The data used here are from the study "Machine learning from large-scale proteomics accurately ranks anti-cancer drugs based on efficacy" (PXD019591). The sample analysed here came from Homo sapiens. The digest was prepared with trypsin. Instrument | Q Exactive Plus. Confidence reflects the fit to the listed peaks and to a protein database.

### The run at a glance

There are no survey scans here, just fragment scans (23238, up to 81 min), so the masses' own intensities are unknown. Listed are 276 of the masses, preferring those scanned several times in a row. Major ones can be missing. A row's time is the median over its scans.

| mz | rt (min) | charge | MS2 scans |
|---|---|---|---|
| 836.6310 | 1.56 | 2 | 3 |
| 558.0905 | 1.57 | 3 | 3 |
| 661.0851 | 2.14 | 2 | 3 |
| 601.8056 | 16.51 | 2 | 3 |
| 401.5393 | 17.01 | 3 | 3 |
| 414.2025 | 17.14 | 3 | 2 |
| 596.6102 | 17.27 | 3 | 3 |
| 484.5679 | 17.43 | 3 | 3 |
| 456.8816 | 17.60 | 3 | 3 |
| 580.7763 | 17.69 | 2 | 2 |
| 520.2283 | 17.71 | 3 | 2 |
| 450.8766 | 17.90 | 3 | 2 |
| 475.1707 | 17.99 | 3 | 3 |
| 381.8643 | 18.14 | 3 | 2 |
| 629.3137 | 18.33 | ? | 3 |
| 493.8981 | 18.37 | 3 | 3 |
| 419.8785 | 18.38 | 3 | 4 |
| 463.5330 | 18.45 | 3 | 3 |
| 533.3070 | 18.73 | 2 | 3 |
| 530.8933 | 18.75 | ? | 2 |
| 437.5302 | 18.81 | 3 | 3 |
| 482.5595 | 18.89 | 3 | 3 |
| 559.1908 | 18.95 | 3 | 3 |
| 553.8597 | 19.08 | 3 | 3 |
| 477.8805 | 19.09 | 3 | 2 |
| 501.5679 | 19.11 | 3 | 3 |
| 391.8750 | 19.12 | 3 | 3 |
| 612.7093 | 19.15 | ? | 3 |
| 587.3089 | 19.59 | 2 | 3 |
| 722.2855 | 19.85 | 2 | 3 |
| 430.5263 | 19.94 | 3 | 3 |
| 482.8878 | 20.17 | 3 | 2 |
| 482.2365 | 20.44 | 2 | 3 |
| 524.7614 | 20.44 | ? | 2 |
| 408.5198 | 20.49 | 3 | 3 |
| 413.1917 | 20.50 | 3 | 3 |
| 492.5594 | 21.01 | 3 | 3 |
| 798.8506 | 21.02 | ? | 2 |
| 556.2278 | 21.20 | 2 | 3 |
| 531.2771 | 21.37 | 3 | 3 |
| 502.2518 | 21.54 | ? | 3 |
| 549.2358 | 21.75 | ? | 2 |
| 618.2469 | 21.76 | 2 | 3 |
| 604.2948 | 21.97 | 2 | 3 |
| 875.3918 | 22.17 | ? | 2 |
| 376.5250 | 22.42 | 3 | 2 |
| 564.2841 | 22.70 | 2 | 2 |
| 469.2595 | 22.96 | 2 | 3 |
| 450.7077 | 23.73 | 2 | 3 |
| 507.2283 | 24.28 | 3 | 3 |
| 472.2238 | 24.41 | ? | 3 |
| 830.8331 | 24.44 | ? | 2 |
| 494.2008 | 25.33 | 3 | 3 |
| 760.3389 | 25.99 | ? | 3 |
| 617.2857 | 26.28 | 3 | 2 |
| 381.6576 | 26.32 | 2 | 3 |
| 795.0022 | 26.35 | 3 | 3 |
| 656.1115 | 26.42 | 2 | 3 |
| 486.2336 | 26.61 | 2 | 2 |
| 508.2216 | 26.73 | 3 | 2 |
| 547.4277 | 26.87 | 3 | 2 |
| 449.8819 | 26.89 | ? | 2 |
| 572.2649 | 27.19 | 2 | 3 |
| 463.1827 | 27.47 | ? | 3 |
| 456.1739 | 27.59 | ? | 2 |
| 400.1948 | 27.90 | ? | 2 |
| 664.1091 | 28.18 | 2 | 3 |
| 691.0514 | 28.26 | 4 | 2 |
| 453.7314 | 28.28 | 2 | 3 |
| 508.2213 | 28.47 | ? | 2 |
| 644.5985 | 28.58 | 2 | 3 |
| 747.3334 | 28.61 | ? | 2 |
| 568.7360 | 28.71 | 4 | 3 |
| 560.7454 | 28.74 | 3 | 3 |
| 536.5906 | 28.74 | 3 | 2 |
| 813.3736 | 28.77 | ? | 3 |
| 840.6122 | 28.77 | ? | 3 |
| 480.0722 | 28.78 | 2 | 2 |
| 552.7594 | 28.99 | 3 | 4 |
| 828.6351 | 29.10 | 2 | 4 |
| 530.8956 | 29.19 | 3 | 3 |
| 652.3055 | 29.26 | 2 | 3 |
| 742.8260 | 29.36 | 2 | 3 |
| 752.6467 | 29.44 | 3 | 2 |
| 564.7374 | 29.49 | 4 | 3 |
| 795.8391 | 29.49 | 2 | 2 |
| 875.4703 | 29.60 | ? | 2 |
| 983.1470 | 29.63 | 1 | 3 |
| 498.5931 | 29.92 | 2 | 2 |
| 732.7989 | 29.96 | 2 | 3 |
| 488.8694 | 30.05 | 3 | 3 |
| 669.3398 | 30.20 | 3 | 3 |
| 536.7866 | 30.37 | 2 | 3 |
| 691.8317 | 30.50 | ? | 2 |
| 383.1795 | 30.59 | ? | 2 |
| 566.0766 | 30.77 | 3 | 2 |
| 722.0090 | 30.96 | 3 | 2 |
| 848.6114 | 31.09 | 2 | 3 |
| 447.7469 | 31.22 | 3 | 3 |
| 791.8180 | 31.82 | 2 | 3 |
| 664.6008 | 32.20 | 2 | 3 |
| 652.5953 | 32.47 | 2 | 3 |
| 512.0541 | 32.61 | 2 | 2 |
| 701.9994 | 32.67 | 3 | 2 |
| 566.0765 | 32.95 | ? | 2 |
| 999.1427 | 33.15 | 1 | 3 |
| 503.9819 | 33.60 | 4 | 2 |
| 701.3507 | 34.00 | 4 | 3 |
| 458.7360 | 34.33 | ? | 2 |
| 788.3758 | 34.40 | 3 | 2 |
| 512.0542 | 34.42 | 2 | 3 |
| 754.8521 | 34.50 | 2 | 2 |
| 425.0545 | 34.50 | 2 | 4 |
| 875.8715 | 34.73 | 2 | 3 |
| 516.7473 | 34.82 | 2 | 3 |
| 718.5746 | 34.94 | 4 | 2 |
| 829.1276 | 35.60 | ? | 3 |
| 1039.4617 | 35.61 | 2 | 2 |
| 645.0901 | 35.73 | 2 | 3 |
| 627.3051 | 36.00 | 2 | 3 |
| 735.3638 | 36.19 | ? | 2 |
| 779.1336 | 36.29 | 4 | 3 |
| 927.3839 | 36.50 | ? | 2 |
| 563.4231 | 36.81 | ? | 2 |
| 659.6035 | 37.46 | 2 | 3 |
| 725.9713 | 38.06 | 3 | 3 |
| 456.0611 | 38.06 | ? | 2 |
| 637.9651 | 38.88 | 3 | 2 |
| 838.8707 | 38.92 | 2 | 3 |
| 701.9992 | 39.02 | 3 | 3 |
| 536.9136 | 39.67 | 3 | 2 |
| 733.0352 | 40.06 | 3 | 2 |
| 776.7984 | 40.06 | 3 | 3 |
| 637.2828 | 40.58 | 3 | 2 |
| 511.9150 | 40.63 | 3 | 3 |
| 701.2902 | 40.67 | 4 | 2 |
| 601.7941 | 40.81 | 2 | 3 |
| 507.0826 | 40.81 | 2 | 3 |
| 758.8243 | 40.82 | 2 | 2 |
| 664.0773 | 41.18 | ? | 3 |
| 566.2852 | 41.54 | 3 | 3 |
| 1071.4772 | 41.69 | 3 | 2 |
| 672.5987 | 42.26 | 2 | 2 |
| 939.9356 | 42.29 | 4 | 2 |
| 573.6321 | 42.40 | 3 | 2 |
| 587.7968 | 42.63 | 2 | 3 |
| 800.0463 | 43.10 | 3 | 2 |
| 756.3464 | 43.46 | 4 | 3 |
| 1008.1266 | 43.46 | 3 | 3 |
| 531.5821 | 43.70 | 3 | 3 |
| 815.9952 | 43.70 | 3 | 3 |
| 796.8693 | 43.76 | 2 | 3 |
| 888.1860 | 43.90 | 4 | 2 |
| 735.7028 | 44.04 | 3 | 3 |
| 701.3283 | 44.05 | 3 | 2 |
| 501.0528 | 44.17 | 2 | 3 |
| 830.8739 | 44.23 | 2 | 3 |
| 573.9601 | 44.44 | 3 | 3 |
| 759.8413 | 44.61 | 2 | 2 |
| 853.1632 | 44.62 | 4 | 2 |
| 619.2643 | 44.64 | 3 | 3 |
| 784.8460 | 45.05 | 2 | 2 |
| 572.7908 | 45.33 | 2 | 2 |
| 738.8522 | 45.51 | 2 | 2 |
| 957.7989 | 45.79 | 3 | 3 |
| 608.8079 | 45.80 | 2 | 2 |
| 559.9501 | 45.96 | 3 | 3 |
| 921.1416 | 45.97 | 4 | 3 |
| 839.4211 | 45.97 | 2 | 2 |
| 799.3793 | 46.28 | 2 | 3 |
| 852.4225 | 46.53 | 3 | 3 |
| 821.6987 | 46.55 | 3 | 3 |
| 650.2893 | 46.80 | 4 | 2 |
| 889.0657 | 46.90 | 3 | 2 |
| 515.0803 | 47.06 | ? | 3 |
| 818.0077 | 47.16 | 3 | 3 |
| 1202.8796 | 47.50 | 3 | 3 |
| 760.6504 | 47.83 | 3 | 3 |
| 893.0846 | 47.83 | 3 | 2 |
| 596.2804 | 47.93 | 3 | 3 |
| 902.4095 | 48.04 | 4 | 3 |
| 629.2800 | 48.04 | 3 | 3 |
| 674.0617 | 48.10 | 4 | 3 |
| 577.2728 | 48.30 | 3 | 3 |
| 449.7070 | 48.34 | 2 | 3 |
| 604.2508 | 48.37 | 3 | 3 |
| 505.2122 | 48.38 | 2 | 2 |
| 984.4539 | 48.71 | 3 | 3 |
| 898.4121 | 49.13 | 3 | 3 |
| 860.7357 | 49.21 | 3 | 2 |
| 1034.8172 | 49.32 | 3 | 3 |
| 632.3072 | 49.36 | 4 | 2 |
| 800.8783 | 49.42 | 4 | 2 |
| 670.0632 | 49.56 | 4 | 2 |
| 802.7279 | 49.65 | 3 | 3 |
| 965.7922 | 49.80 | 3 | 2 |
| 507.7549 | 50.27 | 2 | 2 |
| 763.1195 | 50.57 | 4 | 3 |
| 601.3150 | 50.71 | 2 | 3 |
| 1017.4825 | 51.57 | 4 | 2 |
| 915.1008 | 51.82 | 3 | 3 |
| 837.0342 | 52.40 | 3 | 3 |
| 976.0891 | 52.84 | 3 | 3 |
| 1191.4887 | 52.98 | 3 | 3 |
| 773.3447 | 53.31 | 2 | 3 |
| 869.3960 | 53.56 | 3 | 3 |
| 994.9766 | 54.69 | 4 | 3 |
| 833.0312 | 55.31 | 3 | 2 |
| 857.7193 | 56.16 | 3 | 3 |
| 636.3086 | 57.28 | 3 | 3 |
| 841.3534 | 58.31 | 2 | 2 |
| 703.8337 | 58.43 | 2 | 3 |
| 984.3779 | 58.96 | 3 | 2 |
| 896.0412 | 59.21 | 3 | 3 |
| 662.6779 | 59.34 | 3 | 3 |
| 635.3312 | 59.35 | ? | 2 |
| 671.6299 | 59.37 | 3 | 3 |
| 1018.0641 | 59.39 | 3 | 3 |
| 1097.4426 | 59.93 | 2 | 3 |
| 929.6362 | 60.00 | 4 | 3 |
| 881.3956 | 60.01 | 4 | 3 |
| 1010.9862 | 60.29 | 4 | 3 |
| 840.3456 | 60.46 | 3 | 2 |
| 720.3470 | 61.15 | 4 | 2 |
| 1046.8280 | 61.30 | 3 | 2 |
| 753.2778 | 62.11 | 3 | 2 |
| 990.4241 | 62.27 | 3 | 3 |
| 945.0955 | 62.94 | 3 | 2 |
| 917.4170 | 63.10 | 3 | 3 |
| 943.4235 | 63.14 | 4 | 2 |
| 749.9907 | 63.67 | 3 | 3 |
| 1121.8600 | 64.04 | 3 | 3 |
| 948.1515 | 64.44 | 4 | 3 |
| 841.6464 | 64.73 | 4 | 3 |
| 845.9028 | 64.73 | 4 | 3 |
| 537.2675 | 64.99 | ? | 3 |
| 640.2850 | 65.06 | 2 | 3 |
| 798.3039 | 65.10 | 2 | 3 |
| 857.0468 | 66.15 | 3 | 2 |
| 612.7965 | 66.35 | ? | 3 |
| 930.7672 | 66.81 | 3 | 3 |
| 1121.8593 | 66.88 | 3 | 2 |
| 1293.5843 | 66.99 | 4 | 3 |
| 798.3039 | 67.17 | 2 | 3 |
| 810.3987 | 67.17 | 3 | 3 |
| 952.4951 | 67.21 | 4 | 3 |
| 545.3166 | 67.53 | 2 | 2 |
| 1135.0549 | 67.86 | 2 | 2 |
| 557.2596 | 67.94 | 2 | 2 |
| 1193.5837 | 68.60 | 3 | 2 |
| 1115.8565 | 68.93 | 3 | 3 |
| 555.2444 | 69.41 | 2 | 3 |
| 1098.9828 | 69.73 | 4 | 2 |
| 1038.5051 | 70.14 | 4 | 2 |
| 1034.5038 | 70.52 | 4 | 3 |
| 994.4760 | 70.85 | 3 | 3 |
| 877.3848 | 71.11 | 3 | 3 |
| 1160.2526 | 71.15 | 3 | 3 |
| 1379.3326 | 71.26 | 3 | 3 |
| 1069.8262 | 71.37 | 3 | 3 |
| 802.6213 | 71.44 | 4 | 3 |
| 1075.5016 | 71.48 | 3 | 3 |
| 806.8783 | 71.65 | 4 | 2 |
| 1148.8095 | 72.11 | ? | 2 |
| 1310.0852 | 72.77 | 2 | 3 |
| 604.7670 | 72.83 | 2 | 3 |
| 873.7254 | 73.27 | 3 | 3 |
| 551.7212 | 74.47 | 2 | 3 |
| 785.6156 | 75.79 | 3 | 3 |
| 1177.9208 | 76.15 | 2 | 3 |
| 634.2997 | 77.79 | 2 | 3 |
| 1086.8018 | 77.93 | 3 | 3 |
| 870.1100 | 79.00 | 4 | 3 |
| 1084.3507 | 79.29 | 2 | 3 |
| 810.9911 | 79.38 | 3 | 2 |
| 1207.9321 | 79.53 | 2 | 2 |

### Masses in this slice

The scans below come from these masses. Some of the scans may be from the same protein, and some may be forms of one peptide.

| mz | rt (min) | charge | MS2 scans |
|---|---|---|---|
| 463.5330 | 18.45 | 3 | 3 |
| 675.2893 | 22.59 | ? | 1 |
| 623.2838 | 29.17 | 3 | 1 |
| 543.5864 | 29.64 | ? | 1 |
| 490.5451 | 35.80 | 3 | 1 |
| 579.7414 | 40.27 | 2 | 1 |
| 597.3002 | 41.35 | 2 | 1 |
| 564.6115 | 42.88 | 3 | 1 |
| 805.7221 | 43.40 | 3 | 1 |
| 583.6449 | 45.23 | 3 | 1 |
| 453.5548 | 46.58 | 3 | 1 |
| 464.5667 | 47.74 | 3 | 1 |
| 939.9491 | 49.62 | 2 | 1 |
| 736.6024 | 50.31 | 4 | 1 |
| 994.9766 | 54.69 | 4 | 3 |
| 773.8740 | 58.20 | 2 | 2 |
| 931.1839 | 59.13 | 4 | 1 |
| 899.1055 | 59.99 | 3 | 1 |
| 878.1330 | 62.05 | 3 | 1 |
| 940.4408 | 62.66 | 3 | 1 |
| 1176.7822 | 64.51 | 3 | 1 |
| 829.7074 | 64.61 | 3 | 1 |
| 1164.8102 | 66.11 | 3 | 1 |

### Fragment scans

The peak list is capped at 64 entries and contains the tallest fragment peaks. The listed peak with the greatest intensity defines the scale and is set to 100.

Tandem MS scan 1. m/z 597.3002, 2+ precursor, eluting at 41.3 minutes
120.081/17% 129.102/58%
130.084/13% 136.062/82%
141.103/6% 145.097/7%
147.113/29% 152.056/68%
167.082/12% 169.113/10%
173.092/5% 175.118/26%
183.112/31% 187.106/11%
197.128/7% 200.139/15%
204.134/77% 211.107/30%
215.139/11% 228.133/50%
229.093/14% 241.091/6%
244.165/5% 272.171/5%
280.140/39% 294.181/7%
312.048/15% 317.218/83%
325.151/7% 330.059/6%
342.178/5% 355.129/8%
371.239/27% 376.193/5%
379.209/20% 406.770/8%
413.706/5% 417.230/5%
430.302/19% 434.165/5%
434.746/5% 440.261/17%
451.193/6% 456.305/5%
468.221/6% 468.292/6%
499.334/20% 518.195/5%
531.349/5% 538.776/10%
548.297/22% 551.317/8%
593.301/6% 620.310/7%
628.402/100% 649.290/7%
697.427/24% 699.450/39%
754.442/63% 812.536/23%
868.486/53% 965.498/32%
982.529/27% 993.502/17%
Sequences that fit:
* INNGS[Phospho]PTILGK, firm, 99%
Source protein: Metastasis-associated protein MTA1 (MTA1, Q13330)
Identified fragments:
147.113 y1
204.134 y2
317.218 y3
430.302 y4
531.349 y5
628.402 y6
228.133 b2
342.178 b3
129.102 y1-H2O
130.084 y1-NH3
187.106 y2-NH3
697.427 y7-H3PO4
754.442 y8-H3PO4
868.486 y9-H3PO4
434.746 y9-H3PO4++
982.529 y10-H3PO4
211.107 b2-NH3
325.151 b3-NH3
468.221 b5-H3PO4
200.139 a2
197.128 internal TI-H2O
215.139 internal TI
229.093 internal NN

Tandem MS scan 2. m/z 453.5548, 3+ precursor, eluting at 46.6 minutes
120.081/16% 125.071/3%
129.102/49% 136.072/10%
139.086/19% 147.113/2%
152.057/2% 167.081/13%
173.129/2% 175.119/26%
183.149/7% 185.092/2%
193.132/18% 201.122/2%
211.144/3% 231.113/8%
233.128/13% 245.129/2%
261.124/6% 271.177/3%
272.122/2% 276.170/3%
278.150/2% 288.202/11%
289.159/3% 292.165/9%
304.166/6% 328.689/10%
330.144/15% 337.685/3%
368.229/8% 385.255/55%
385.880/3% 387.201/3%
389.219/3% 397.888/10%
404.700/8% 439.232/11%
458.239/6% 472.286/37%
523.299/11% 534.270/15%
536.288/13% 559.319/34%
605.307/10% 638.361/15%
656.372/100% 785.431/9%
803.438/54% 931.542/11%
Sequences that fit:
* S[Phospho]PYKFPSSPLR, firm, 99%
Source protein: Retinoblastoma-associated protein (RB1, P06400)
Identified fragments:
175.119 y1
288.202 y2
385.255 y3
193.132 y3++
472.286 y4
559.319 y5
656.372 y6
328.689 y6++
803.438 y7
931.542 y8
397.888 y10+++
271.177 y2-NH3
368.229 y3-NH3
638.361 y6-H2O
785.431 y7-H2O
167.081 b2-H3PO4
330.144 b3-H3PO4
458.239 b4-H3PO4
605.307 b5-H3PO4
183.149 internal PL-CO
185.092 internal PS
211.144 internal PL
233.128 internal PY-CO
245.129 internal FP
261.124 internal PY
272.122 internal PSS
276.170 internal KF
292.165 internal YK
389.219 internal PYK
439.232 internal YKF
536.288 internal PYKF
120.081 immonium F

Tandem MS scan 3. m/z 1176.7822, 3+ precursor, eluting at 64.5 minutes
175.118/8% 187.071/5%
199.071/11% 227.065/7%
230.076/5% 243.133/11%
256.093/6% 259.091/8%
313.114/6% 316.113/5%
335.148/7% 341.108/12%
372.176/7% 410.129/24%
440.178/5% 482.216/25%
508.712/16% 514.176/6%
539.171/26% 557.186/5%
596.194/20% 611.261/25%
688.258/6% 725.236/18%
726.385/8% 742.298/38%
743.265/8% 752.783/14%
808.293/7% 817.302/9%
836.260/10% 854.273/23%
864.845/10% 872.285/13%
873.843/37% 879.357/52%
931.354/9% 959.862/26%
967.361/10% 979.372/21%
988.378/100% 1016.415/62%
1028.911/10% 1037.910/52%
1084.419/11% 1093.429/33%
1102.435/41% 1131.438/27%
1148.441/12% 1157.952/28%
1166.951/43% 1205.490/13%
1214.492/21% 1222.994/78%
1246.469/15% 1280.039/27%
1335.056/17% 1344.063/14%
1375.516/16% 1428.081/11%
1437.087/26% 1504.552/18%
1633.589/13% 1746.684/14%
Sequences that fit:
* EDNS[Phospho]EGEEILEEVGGDLEEEDDHHMEFC[Carbamidomethyl]R, firm, 99%
Source protein: Chromodomain-helicase-DNA-binding protein 4 (CHD4, Q14839)
Identified fragments:
175.118 y1
335.148 y2
482.216 y3
611.261 y4
742.298 y5
879.357 y6
440.178 y6++
1016.415 y7
508.712 y7++
1131.438 y8
1246.469 y9
1375.516 y10
688.258 y10++
1504.552 y11
752.783 y11++
1633.589 y12
817.302 y12++
1746.684 y13
873.843 y13++
931.354 y14++
959.862 y15++
988.378 y16++
1037.910 y17++
1102.435 y18++
1166.951 y19++
1280.039 y21++
808.293 y12-H2O++
864.845 y13-H2O++
979.372 y16-H2O++
1028.911 y17-H2O++
1093.429 y18-H2O++
1157.952 y19-H2O++
1214.492 y20-H2O++
227.065 b2-H2O
341.108 b3-H2O
557.186 b5-H3PO4
872.285 b8-H3PO4
187.071 internal EG
230.076 internal DN
243.133 internal EI
259.091 internal EE
316.113 internal EGE
372.176 internal EEI

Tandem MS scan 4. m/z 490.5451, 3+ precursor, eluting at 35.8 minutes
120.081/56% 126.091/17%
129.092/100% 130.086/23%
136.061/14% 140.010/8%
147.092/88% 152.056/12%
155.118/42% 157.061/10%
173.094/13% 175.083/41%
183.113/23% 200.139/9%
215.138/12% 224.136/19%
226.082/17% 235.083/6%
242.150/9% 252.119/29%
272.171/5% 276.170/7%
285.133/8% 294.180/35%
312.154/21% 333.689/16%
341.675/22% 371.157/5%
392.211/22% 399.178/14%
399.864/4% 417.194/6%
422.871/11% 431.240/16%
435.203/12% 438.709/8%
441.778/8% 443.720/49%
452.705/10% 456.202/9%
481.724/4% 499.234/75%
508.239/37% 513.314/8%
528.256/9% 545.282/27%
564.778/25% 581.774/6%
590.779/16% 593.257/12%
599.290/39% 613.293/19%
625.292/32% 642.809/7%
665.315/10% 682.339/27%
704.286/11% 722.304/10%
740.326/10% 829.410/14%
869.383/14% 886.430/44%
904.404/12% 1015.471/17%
Sequences that fit:
* SSS[Phospho]LEGFHNHFK, fair, 65%
* SS[Phospho]SLEGFHNHFK, speculative, 30%
Source protein: Isoform 2 of GRB2-associated-binding protein 1 (GAB1, Q13480-2) (or a close relative)
Identified fragments, assuming the first:
294.180 y2
431.240 y3
545.282 y4
682.339 y5
341.675 y5++
829.410 y6
886.430 y7
443.720 y7++
1015.471 y8
508.239 y8++
564.778 y9++
130.086 y1-NH3
276.170 y2-H2O
528.256 y4-NH3
665.315 y5-NH3
435.203 y7-NH3++
499.234 y8-H2O++
599.290 y10-H3PO4++
642.809 y11-H3PO4++
157.061 b2-H2O
285.133 internal FH
399.178 internal FHN
120.081 immonium F

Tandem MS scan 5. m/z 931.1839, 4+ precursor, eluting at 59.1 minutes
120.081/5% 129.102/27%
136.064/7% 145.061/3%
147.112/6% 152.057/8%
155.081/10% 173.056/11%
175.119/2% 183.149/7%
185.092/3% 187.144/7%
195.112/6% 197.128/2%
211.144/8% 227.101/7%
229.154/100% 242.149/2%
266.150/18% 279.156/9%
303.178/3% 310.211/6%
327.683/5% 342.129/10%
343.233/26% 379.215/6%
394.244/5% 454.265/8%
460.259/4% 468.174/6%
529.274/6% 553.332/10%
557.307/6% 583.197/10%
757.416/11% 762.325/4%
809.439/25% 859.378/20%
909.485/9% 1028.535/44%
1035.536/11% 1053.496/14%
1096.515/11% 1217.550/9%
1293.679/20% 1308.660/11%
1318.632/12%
Sequences that fit:
* KTAATAAAAAAEPPAPPPPPPPEEDPEQDS[Phospho]GPEDLPL, tentative, 60%
* other, tentative, 40%
Source protein: Retinoblastoma-associated protein (RB1, P06400), if the peptide is right
Identified fragments:
229.154 y2
757.416 b9
379.215 b9++
1028.535 b12
1293.679 b15
211.144 y2-H2O
266.150 internal PPA
342.129 internal EDP
557.307 internal PPAPPP

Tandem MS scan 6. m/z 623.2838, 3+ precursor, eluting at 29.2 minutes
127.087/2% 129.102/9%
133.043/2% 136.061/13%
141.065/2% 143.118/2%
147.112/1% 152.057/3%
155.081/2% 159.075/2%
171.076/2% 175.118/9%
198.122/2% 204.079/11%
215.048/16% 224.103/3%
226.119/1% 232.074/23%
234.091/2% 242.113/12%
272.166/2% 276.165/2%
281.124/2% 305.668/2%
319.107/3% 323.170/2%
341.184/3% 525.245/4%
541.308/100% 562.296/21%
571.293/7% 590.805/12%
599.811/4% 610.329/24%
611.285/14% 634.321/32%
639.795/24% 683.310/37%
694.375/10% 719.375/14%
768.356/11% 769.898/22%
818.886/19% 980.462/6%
Sequences that fit:
* AC[Carbamidomethyl]TGLSGPGSGSKS[Phospho]PPATR, firm, 98%
Source protein: Protein capicua homolog (CIC, Q96RK0)
Identified fragments:
175.118 y1
276.165 y2
541.308 y5
980.462 y9
611.285 y12++
639.795 y13++
683.310 y14++
768.356 y16++
818.886 y17++
232.074 b2
610.329 y6-H3PO4
305.668 y6-H3PO4++
525.245 y10-H2O++
562.296 y12-H3PO4++
590.805 y13-H3PO4++
634.321 y14-H3PO4++
719.375 y16-H3PO4++
769.898 y17-H3PO4++
204.079 a2
127.087 internal GP-CO
141.065 internal TG-H2O
155.081 internal GP
159.075 internal TG
224.103 internal SGP-H2O
242.113 internal SGP
319.107 internal C[Carbamidomethyl]TG
133.043 immonium C(cam)

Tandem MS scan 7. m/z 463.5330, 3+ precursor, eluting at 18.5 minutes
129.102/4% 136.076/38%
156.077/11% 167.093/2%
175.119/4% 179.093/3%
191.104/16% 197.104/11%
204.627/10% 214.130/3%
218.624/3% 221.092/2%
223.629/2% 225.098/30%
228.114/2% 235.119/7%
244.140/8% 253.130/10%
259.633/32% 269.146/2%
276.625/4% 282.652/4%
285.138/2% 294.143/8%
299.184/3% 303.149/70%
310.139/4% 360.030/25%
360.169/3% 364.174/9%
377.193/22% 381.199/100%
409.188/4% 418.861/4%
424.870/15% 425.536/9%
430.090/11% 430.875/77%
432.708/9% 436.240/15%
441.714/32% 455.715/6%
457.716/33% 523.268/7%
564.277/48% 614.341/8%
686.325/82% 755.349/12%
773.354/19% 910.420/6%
Sequences that fit:
* YGRPPDSHHS[Phospho]R, firm, 99%
Source protein: Serine/arginine-rich splicing factor 2 (SRSF2, Q01130)
Identified fragments:
175.119 y1
221.092 b2
377.193 b3
686.325 b6
773.354 b7
910.420 b8
455.715 b8++
244.140 y2-H3PO4
381.199 y3-H3PO4
191.104 y3-H3PO4++
259.633 y4-H3PO4++
303.149 y5-H3PO4++
409.188 y7-H3PO4++
457.716 y8-H3PO4++
564.277 y10-H3PO4++
360.169 b3-NH3
755.349 b7-H2O
430.875 precursor-H3PO4+++
197.104 internal SH-CO
214.130 internal GR
225.098 internal SH
310.139 internal PPD
136.076 immonium Y

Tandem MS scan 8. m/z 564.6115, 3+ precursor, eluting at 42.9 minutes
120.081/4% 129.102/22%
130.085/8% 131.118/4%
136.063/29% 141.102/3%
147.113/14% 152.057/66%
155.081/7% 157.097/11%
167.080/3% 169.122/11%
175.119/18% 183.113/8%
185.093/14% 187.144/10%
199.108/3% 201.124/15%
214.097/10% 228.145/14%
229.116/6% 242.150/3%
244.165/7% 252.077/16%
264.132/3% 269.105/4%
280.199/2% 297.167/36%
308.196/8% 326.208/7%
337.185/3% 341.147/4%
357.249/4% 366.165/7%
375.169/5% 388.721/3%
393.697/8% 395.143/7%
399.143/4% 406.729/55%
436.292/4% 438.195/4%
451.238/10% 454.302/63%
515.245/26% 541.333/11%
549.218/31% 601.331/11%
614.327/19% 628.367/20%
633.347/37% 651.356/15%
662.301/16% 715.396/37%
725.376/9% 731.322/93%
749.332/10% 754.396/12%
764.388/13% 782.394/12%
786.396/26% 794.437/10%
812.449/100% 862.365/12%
Sequences that fit:
* RAS[Phospho]PGLSMPSSSPPIK, firm, 99%
Source protein: Krueppel-like factor 3 (KLF3, P57682)
Identified fragments:
147.113 y1
357.249 y3
454.302 y4
541.333 y5
628.367 y6
715.396 y7
812.449 y8
406.729 y8++
228.145 b2
395.143 b3
549.218 b5
662.301 b6
749.332 b7
375.169 b7++
129.102 y1-H2O
130.085 y1-NH3
436.292 y4-H2O
794.437 y8-H2O
297.167 b3-H3PO4
451.238 b5-H3PO4
651.356 b7-H3PO4
731.322 b7-H2O
366.165 b7-H2O++
782.394 b8-H3PO4
862.365 b8-H2O
155.081 internal PG
157.097 internal PS-CO
167.080 internal PS-H2O
183.113 internal LS-H2O
185.093 internal PS
201.124 internal LS
308.196 internal PPI

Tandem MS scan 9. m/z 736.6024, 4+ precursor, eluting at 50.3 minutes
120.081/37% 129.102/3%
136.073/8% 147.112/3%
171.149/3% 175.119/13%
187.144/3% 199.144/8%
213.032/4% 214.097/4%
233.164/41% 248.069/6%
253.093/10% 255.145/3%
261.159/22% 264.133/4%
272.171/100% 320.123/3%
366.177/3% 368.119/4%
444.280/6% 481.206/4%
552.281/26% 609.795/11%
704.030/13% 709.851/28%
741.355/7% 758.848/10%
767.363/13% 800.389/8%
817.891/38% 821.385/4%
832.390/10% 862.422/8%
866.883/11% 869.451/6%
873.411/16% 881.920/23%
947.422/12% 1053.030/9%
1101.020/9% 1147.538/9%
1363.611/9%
Sequences that fit:
* LFLDHDKTLQTDSIDSFETQRT[Phospho]PR, fair, 70%
* LFLDHDKTLQTDSIDS[Phospho]FETQRTPR, speculative, 15%
* LFLDHDKTLQTDSIDSFET[Phospho]QRTPR, speculative, 5%
Source protein: Retinoblastoma-associated protein (RB1, P06400)
Identified fragments, assuming the first:
175.119 y1
272.171 y2
758.848 y12++
866.883 y14++
261.159 b2
741.355 b6
869.451 b7
255.145 y2-NH3
552.281 y9-H3PO4++
609.795 y10-H3PO4++
709.851 y12-H3PO4++
767.363 y13-H3PO4++
817.891 y14-H3PO4++
881.920 y15-H3PO4++
1053.030 y18-H3PO4++
233.164 a2
253.093 internal DH
366.177 internal LDH
368.119 internal DHD
481.206 internal LDHD
120.081 immonium F

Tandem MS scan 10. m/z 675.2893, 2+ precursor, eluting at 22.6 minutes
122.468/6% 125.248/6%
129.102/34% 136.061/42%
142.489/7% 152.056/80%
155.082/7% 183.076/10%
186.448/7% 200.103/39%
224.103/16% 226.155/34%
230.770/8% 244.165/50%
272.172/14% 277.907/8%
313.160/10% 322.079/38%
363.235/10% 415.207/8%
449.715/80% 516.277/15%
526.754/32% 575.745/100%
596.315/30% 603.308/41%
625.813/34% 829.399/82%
Sequences that fit:
* AQPGS[Phospho]PESSGQPK, firm, 99%
Source protein: Transcriptional-regulating factor 1 (TRERF1, Q96PN7)
Identified fragments:
244.165 y2
516.277 y5
603.308 y6
829.399 y8
415.207 y8++
575.745 y11++
200.103 b2
129.102 y1-H2O
226.155 y2-H2O
449.715 y9-H3PO4++
526.754 y11-H3PO4++
183.076 b2-NH3
155.082 internal PG
322.079 internal PGS[Phospho]

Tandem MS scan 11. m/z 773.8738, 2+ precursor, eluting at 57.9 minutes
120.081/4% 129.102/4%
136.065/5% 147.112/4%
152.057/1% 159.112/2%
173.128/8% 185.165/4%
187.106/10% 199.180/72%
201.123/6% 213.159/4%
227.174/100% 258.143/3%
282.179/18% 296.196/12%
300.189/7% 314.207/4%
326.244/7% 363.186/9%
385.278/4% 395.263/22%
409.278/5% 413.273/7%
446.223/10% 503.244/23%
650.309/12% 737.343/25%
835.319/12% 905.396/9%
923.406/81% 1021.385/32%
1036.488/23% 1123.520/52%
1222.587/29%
Sequences that fit:
* ILVSIGESFGT[Phospho]SEK, good, 90%
* ILVSIGESFGTS[Phospho]EK, speculative, 10%
Source protein: Retinoblastoma-associated protein (RB1, P06400)
Identified fragments, assuming the first:
147.112 y1
363.186 y3
835.319 y7
1021.385 y9
227.174 b2
326.244 b3
413.273 b4
129.102 y1-H2O
258.143 y2-H2O
446.223 y4-H3PO4
503.244 y5-H3PO4
650.309 y6-H3PO4
737.343 y7-H3PO4
923.406 y9-H3PO4
1036.488 y10-H3PO4
1123.520 y11-H3PO4
1222.587 y12-H3PO4
395.263 b4-H2O
199.180 a2
385.278 a4
159.112 internal VS-CO
173.128 internal SI-CO
185.165 internal LV-CO
187.106 internal VS
201.123 internal SI
213.159 internal LV
282.179 internal LVS-H2O
300.189 internal LVS
120.081 immonium F

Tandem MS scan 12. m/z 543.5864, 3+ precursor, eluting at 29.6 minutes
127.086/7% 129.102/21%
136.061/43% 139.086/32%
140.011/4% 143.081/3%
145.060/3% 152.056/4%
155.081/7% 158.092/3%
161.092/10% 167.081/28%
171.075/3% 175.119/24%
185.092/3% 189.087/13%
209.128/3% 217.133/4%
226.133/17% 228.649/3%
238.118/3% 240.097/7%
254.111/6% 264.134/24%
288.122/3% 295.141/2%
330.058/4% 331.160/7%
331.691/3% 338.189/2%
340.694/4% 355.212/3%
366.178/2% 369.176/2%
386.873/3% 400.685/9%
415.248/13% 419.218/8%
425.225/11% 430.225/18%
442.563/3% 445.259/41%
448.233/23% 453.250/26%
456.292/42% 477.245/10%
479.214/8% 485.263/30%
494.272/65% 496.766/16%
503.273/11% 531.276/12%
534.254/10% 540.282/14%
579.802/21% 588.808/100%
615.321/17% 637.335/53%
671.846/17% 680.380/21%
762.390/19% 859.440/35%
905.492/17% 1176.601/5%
Sequences that fit:
* TSS[Phospho]PPSSPQHSPALR, firm, 98%
Source protein: PR domain zinc finger protein 2 (PRDM2, Q13029)
Identified fragments:
175.119 y1
456.292 y4
228.649 y4++
680.380 y6
340.694 y6++
905.492 y8
453.250 y8++
496.766 y9++
540.282 y10++
1176.601 y11
588.808 y11++
637.335 y12++
425.225 y12+++
189.087 b2
158.092 y1-NH3
331.691 y6-H2O++
531.276 y10-H2O++
579.802 y11-H2O++
671.846 y13-H3PO4++
171.075 b2-H2O
161.092 a2
167.081 internal PS-H2O
185.092 internal PS
369.176 internal PPSS

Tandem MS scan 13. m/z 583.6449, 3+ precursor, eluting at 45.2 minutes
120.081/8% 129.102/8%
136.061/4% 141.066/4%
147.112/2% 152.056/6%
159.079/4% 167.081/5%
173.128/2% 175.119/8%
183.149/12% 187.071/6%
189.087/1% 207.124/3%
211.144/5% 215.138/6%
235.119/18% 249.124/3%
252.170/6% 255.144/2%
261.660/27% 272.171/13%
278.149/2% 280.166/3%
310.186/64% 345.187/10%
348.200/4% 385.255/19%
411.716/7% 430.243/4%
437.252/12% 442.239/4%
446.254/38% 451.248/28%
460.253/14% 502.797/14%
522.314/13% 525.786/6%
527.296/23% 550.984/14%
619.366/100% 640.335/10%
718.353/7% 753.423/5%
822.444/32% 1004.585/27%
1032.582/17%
Sequences that fit:
* STRPPTLS[Phospho]PIPHIPR, firm, 99%
Source protein: Retinoblastoma-associated protein (RB1, P06400)
Identified fragments:
175.119 y1
272.171 y2
385.255 y3
522.314 y4
261.660 y4++
619.366 y5
310.186 y5++
189.087 b2
345.187 b3
442.239 b4
640.335 b6
753.423 b7
255.144 y2-NH3
822.444 b8-H3PO4
460.253 b9-H3PO4++
1032.582 b10-H3PO4
550.984 precursor-H3PO4+++
183.149 internal PI-CO
207.124 internal PH-CO
211.144 internal PI
215.138 internal TL
235.119 internal PH
348.200 internal IPH

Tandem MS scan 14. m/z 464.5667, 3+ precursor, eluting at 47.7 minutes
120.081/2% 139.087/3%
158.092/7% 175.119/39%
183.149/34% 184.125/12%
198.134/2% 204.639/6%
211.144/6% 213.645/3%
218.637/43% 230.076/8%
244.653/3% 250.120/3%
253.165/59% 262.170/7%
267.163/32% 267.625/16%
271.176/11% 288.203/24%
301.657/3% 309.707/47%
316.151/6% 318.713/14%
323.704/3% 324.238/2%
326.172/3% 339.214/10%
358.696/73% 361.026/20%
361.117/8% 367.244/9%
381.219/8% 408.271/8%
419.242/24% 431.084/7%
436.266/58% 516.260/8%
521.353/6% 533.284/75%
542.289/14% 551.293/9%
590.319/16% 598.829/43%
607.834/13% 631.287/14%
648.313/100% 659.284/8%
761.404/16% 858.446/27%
Sequences that fit:
* PLRS[Phospho]PLDNMIR, firm, 99%
Source protein: Transcription factor ETV6 (ETV6, P41212)
Identified fragments:
175.119 y1
288.203 y2
419.242 y3
533.284 y4
648.313 y5
761.404 y6
858.446 y7
211.144 b2
367.244 b3
184.125 b3++
267.625 b4++
631.287 b5
316.151 b5++
158.092 y1-NH3
271.176 y2-NH3
516.260 y4-NH3
542.289 y9-H3PO4++
598.829 y10-H3PO4++
436.266 b4-H3PO4
218.637 b4-H3PO4++
267.163 b5-H3PO4++
323.704 b6-H3PO4++
381.219 b7-H3PO4++
183.149 a2
230.076 internal DN
326.172 internal PLD
361.117 internal DNM

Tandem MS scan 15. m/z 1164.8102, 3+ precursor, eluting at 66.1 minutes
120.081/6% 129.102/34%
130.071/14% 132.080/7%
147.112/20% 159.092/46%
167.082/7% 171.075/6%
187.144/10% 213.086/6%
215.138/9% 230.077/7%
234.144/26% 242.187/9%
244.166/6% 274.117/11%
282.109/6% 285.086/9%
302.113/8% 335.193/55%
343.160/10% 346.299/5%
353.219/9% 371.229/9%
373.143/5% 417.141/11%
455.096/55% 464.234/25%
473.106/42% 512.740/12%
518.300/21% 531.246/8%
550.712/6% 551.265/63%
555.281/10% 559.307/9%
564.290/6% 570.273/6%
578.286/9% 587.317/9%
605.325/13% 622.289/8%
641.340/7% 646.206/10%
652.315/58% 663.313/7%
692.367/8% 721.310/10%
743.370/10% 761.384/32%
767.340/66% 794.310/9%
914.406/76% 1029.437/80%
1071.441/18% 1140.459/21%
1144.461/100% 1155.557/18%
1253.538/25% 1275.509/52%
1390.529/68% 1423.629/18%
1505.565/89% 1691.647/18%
Sequences that fit:
* KLEFSSS[Phospho]PDSLSTINDWDDMDDFDTSETSK, good, 90%
* KLEFSS[Phospho]SPDSLSTINDWDDMDDFDTSETSK, speculative, 10%
Source protein: RecQ-like DNA helicase BLM (BLM, P54132)
Identified fragments, assuming the first:
147.112 y1
234.144 y2
335.193 y3
464.234 y4
551.265 y5
652.315 y6
767.340 y7
914.406 y8
1029.437 y9
1144.461 y10
1275.509 y11
1390.529 y12
1505.565 y13
1691.647 y14
242.187 b2
371.229 b3
518.300 b4
605.325 b5
692.367 b6
1071.441 b9
129.102 y1-H2O
159.092 y3-H2O++
353.219 b3-H2O
587.317 b5-H2O
761.384 b7-H3PO4
1140.459 b10-H2O
1253.538 b11-H2O
721.310 b13-H2O++
187.144 internal TI-CO
213.086 internal PD
215.138 internal TI
230.077 internal ND
274.117 internal DW-CO
302.113 internal DW
343.160 internal IND
417.141 internal DWD
120.081 immonium F

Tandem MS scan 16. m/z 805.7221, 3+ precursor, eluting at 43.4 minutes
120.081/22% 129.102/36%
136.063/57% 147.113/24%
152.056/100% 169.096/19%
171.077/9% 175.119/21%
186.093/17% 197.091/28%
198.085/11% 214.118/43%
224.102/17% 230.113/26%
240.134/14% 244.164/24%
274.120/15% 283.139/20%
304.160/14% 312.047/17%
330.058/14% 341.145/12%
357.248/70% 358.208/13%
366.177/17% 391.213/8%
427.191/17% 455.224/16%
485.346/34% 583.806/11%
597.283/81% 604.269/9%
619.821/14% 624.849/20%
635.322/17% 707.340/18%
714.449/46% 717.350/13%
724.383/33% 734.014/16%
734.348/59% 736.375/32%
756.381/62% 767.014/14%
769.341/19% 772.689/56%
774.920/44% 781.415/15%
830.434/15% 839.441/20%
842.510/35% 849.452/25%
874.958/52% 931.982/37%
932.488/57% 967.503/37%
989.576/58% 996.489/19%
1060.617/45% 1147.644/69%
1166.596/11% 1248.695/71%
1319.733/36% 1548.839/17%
Sequences that fit:
* VNS[Phospho]TANAETQATSAFQTQKPLK, good, 90%
* VNST[Phospho]ANAETQATSAFQTQKPLK, speculative, 10%
Source protein: Retinoblastoma-associated protein (RB1, P06400)
Identified fragments, assuming the first:
147.113 y1
357.248 y3
485.346 y4
714.449 y6
842.510 y7
989.576 y8
1060.617 y9
1147.644 y10
1248.695 y11
624.849 y11++
1319.733 y12
1548.839 y14
774.920 y14++
839.441 y15++
874.958 y16++
931.982 y17++
967.503 y18++
214.118 b2
129.102 y1-H2O
830.434 y15-H2O++
197.091 b2-NH3
283.139 b3-H3PO4
455.224 b5-H3PO4
769.341 b8-H3PO4
230.113 internal TQ
358.208 internal TQK
120.081 immonium F
932.488 y17++ isotope

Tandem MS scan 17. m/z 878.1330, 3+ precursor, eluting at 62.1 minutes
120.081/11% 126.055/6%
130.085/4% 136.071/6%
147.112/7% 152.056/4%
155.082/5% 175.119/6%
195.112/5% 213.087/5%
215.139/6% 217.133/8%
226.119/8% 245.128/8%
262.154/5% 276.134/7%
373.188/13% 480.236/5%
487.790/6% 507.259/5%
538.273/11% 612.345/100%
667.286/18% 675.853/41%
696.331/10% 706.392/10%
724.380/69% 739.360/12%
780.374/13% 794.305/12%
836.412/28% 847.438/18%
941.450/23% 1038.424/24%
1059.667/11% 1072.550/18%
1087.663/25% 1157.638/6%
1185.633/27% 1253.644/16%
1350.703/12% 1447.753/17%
Sequences that fit:
* SRQPS[Phospho]PLLLLPPPAGLTSDPGPSVR, fair, 65%
* S[Phospho]RQPSPLLLLPPPAGLTSDPGPSVR, speculative, 20%
Source protein: Protein capicua homolog (CIC, Q96RK0)
Identified fragments, assuming the first:
175.119 y1
612.345 y6
1253.644 y13
1350.703 y14
675.853 y14++
1447.753 y15
724.380 y15++
480.236 b8++
1072.550 b9
1185.633 b10
538.273 b5-H3PO4
941.450 b8-H2O
487.790 b9-H3PO4++
1087.663 b10-H3PO4
1157.638 a10
155.082 internal PG
195.112 internal PP
213.087 internal DP
215.139 internal LT
226.119 internal QP

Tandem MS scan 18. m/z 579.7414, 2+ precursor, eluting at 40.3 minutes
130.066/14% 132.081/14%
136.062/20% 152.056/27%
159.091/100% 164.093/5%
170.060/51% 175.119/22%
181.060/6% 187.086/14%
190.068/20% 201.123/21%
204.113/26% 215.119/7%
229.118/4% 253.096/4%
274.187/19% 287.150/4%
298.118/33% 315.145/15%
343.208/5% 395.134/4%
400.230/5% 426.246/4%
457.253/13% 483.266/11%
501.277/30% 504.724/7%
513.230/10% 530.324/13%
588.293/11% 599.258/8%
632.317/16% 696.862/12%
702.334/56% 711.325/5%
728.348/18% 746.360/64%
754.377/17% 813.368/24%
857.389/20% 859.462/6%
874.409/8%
Sequences that fit:
* WQNMGTS[Phospho]VR, good, 95%
Source protein: Protein PIMREG (PIMREG, Q9BSJ6)
Identified fragments:
175.119 y1
274.187 y2
599.258 y5
315.145 b2
343.208 y3-H3PO4
501.277 y5-H3PO4
632.317 y6-H3PO4
746.360 y7-H3PO4
874.409 y8-H3PO4
298.118 b2-NH3
287.150 a2
159.091 immonium W

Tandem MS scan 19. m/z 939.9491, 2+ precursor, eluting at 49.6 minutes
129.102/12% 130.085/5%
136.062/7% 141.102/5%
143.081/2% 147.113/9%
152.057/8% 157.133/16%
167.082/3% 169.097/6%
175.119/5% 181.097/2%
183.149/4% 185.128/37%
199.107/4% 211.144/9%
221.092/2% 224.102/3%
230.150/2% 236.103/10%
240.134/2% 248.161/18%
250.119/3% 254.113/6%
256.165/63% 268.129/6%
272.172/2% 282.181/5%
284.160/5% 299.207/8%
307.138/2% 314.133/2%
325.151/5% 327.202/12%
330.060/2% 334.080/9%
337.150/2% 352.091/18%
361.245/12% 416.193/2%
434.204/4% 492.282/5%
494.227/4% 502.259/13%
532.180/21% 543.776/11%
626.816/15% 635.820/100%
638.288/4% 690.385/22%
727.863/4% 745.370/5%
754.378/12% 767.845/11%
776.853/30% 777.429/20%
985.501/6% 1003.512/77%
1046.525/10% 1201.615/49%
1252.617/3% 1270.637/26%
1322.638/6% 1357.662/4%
Sequences that fit:
* ALAAPSS[Phospho]PTPESPTMLTK, good, 95%
Source protein: Inner centromere protein (INCENP, Q9NQS7)
Identified fragments:
147.113 y1
248.161 y2
361.245 y3
492.282 y4
690.385 y6
1003.512 y9
502.259 y9++
1201.615 y11
776.853 y14++
185.128 b2
256.165 b3
327.202 b4
129.102 y1-H2O
130.085 y1-NH3
230.150 y2-H2O
985.501 y9-H2O
543.776 y10-H2O++
1270.637 y12-H3PO4
635.820 y12-H3PO4++
1357.662 y13-H3PO4
727.863 y14-H3PO4++
767.845 y14-H2O++
157.133 a2
299.207 a4
141.102 internal AP-CO
143.081 internal AA
169.097 internal AP
181.097 internal PT-H2O
199.107 internal PT
240.134 internal AAP
314.133 internal PES
334.080 internal PSS[Phospho]-H2O
352.091 internal PSS[Phospho]

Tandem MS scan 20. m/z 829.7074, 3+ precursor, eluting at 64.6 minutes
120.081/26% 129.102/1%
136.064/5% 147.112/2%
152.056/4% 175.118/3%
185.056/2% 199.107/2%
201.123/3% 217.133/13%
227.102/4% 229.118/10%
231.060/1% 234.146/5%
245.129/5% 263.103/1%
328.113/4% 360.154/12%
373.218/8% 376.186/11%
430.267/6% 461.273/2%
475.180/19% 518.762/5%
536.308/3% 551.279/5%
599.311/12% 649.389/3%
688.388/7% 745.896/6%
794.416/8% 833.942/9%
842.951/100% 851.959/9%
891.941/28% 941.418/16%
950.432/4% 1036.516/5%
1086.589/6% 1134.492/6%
Sequences that fit:
* DDPFDDPPDLLIPDRS[Phospho]PEPTR, firm, 99%
Source protein: Peptidyl-prolyl cis-trans isomerase-like 4 (PPIL4, Q8WUA2)
Identified fragments:
175.118 y1
373.218 y3
599.311 y5
1134.492 y9
891.941 y15++
231.060 b2
328.113 b3
475.180 b4
1036.516 y9-H3PO4
518.762 y9-H3PO4++
688.388 y12-H3PO4++
745.896 y13-H3PO4++
842.951 y15-H3PO4++
199.107 internal PT
201.123 internal DL-CO
217.133 internal PF-CO
227.102 internal PE
229.118 internal DL
245.129 internal PF
263.103 internal FD
360.154 internal DPF
536.308 internal PPDLL
649.389 internal PPDLLI
120.081 immonium F

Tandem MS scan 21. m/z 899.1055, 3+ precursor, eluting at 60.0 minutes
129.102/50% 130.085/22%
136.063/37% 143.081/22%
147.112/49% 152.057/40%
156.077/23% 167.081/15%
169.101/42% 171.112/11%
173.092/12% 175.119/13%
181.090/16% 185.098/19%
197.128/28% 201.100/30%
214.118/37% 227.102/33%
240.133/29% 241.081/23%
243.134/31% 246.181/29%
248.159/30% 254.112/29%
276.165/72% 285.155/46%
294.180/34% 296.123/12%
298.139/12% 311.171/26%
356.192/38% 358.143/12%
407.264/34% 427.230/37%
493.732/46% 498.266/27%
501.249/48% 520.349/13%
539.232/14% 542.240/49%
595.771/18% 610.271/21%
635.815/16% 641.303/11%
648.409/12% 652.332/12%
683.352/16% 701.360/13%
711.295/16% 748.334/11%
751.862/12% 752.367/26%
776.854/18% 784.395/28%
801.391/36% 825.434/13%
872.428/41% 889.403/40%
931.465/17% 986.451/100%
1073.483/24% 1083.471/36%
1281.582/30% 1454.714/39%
Against scan 19, the neutral mass is about 816.41 Da heavier. The peaks in common include that scan's y1, y2 and y14++.
Sequences that fit:
* AAAAAAAATM[Oxidation]ALAAPSSPTPES[Phospho]PTMLTK, fair, 65%
* AAAAAAAATM[Oxidation]ALAAPSSPTPESPT[Phospho]MLTK, speculative, 20%
Source protein: Inner centromere protein (INCENP, Q9NQS7)
Identified fragments, assuming the first:
147.112 y1
248.159 y2
1083.471 y9
542.240 y9++
1281.582 y11
641.303 y11++
776.854 y14++
143.081 b2
214.118 b3
285.155 b4
356.192 b5
427.230 b6
498.266 b7
129.102 y1-H2O
130.085 y1-NH3
635.815 y12-H3PO4++
1454.714 y14-H3PO4
652.332 b9-H2O
240.133 internal AAP

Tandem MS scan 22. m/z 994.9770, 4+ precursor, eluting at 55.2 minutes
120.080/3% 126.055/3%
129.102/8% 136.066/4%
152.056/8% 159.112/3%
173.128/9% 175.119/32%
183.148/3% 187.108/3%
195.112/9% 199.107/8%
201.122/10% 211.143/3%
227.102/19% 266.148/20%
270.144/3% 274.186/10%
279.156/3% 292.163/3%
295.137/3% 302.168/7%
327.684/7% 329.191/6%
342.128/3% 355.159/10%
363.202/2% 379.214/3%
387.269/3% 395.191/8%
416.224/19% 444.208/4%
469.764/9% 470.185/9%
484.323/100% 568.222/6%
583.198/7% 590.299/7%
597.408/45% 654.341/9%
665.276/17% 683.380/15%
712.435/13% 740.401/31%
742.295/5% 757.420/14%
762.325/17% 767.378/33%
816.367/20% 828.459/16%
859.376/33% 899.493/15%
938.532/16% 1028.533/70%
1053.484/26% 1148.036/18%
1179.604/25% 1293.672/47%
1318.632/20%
Sequences that fit:
* KTAATAAAAAAEPPAPPPPPPPEEDPEQDS[Phospho]GPEDLPLVR, good, 90%
Source protein: Retinoblastoma-associated protein (RB1, P06400)
Identified fragments:
175.119 y1
274.186 y2
387.269 y3
484.323 y4
597.408 y5
712.435 y6
938.532 y8
469.764 y8++
816.367 y14++
757.420 b9
379.214 b9++
828.459 b10
899.493 b11
1028.533 b12
1293.672 b15
1179.604 y11-H3PO4
590.299 y11-H3PO4++
654.341 y12-H3PO4++
767.378 y14-H3PO4++
1148.036 y21-H3PO4++
740.401 b9-NH3
183.148 internal LP-CO
195.112 internal PP
199.107 internal EP-CO
211.143 internal LP
227.102 internal EP
266.148 internal PPA
292.163 internal PPP
342.128 internal EDP
355.159 internal PEQ
363.202 internal PPAP
395.191 internal AEPP
470.185 internal DPEQ
568.222 internal PPEED
665.276 internal PPPEED

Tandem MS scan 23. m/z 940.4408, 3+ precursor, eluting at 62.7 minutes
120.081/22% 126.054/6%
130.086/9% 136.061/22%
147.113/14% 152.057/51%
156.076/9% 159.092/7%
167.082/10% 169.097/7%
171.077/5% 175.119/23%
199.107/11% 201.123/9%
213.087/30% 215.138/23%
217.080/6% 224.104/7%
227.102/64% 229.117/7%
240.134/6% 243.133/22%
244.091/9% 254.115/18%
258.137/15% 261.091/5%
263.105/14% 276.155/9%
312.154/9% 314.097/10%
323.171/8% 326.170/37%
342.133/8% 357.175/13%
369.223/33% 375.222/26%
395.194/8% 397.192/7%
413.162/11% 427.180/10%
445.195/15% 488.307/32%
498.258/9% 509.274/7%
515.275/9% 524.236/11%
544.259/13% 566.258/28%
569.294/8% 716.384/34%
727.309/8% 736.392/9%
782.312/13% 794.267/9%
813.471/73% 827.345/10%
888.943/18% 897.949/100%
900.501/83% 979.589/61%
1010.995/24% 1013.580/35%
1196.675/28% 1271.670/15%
Sequences that fit:
* LENSVSAPEPDIS[Phospho]EEELSPEVIVEK, firm, 98%
Source protein: Zinc finger protein 184 (ZNF184, Q99676)
Identified fragments:
147.113 y1
276.155 y2
375.222 y3
488.307 y4
813.471 y7
900.501 y8
1013.580 y9
1271.670 y11
243.133 b2
357.175 b3
130.086 y1-NH3
897.949 y16-H3PO4++
1010.995 y18-H3PO4++
427.180 b4-NH3
215.138 a2
326.170 internal PDI
395.194 internal APEP

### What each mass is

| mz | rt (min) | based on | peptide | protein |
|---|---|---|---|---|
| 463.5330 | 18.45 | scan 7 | YGRPPDSHHS[Phospho]R | SRSF2 |
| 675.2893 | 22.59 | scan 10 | AQPGS[Phospho]PESSGQPK | TRERF1 |
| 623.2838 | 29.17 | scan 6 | AC[Carbamidomethyl]TGLSGPGSGSKS[Phospho]PPATR | CIC |
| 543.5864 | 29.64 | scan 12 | TSS[Phospho]PPSSPQHSPALR | PRDM2 |
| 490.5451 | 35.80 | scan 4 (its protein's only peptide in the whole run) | SSS[Phospho]LEGFHNHFK (site uncertain) | GAB1 (or a close relative) (rests on one peptide) |
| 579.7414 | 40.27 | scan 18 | WQNMGTS[Phospho]VR | PIMREG |
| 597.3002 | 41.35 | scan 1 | INNGS[Phospho]PTILGK | MTA1 |
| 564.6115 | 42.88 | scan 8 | RAS[Phospho]PGLSMPSSSPPIK | KLF3 |
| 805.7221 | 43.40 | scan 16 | VNS[Phospho]TANAETQATSAFQTQKPLK (site uncertain) | RB1 |
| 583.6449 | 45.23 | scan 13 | STRPPTLS[Phospho]PIPHIPR | RB1 |
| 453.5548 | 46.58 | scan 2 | S[Phospho]PYKFPSSPLR | RB1 |
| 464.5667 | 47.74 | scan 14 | PLRS[Phospho]PLDNMIR | ETV6 |
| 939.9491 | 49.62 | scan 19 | ALAAPSS[Phospho]PTPESPTMLTK | INCENP |
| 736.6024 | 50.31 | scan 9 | LFLDHDKTLQTDSIDSFETQRT[Phospho]PR (site uncertain) | RB1 |
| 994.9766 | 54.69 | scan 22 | KTAATAAAAAAEPPAPPPPPPPEEDPEQDS[Phospho]GPEDLPLVR | RB1 |
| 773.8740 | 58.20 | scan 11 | ILVSIGESFGT[Phospho]SEK (site uncertain) | RB1 |
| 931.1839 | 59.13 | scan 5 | KTAATAAAAAAEPPAPPPPPPPEEDPEQDS[Phospho]GPEDLPL (uncertain) | RB1, if the peptide is right |
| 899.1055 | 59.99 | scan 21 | AAAAAAAATM[Oxidation]ALAAPSSPTPES[Phospho]PTMLTK (site uncertain) | INCENP |
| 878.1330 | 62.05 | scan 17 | SRQPS[Phospho]PLLLLPPPAGLTSDPGPSVR (site uncertain) | CIC |
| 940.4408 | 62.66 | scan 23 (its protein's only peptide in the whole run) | LENSVSAPEPDIS[Phospho]EEELSPEVIVEK | ZNF184 (rests on one peptide) |
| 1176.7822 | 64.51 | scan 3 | EDNS[Phospho]EGEEILEEVGGDLEEEDDHHMEFC[Carbamidomethyl]R | CHD4 |
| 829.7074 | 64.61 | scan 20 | DDPFDDPPDLLIPDRS[Phospho]PEPTR | PPIL4 |
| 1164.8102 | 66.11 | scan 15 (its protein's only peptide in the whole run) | KLEFSSS[Phospho]PDSLSTINDWDDMDDFDTSETSK (site uncertain) | BLM (rests on one peptide) |

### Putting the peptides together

- Scans 2, 9, 11, 13, 16 and 22: 6 peptides of Retinoblastoma-associated protein (RB1, P06400). These scans cover residues 8-46, 335-358, 622-643, 773-798 and 831-844 of its 928 residues. Scan 5 may belong here too.
- Scans 6 and 17: 2 peptides of Protein capicua homolog (CIC, Q96RK0). These scans cover residues 7-25 and 776-800 of its 2517 residues.
- Scans 19 and 21: 2 peptides of Inner centromere protein (INCENP, Q9NQS7). These scans cover residues 127-154 of its 918 residues.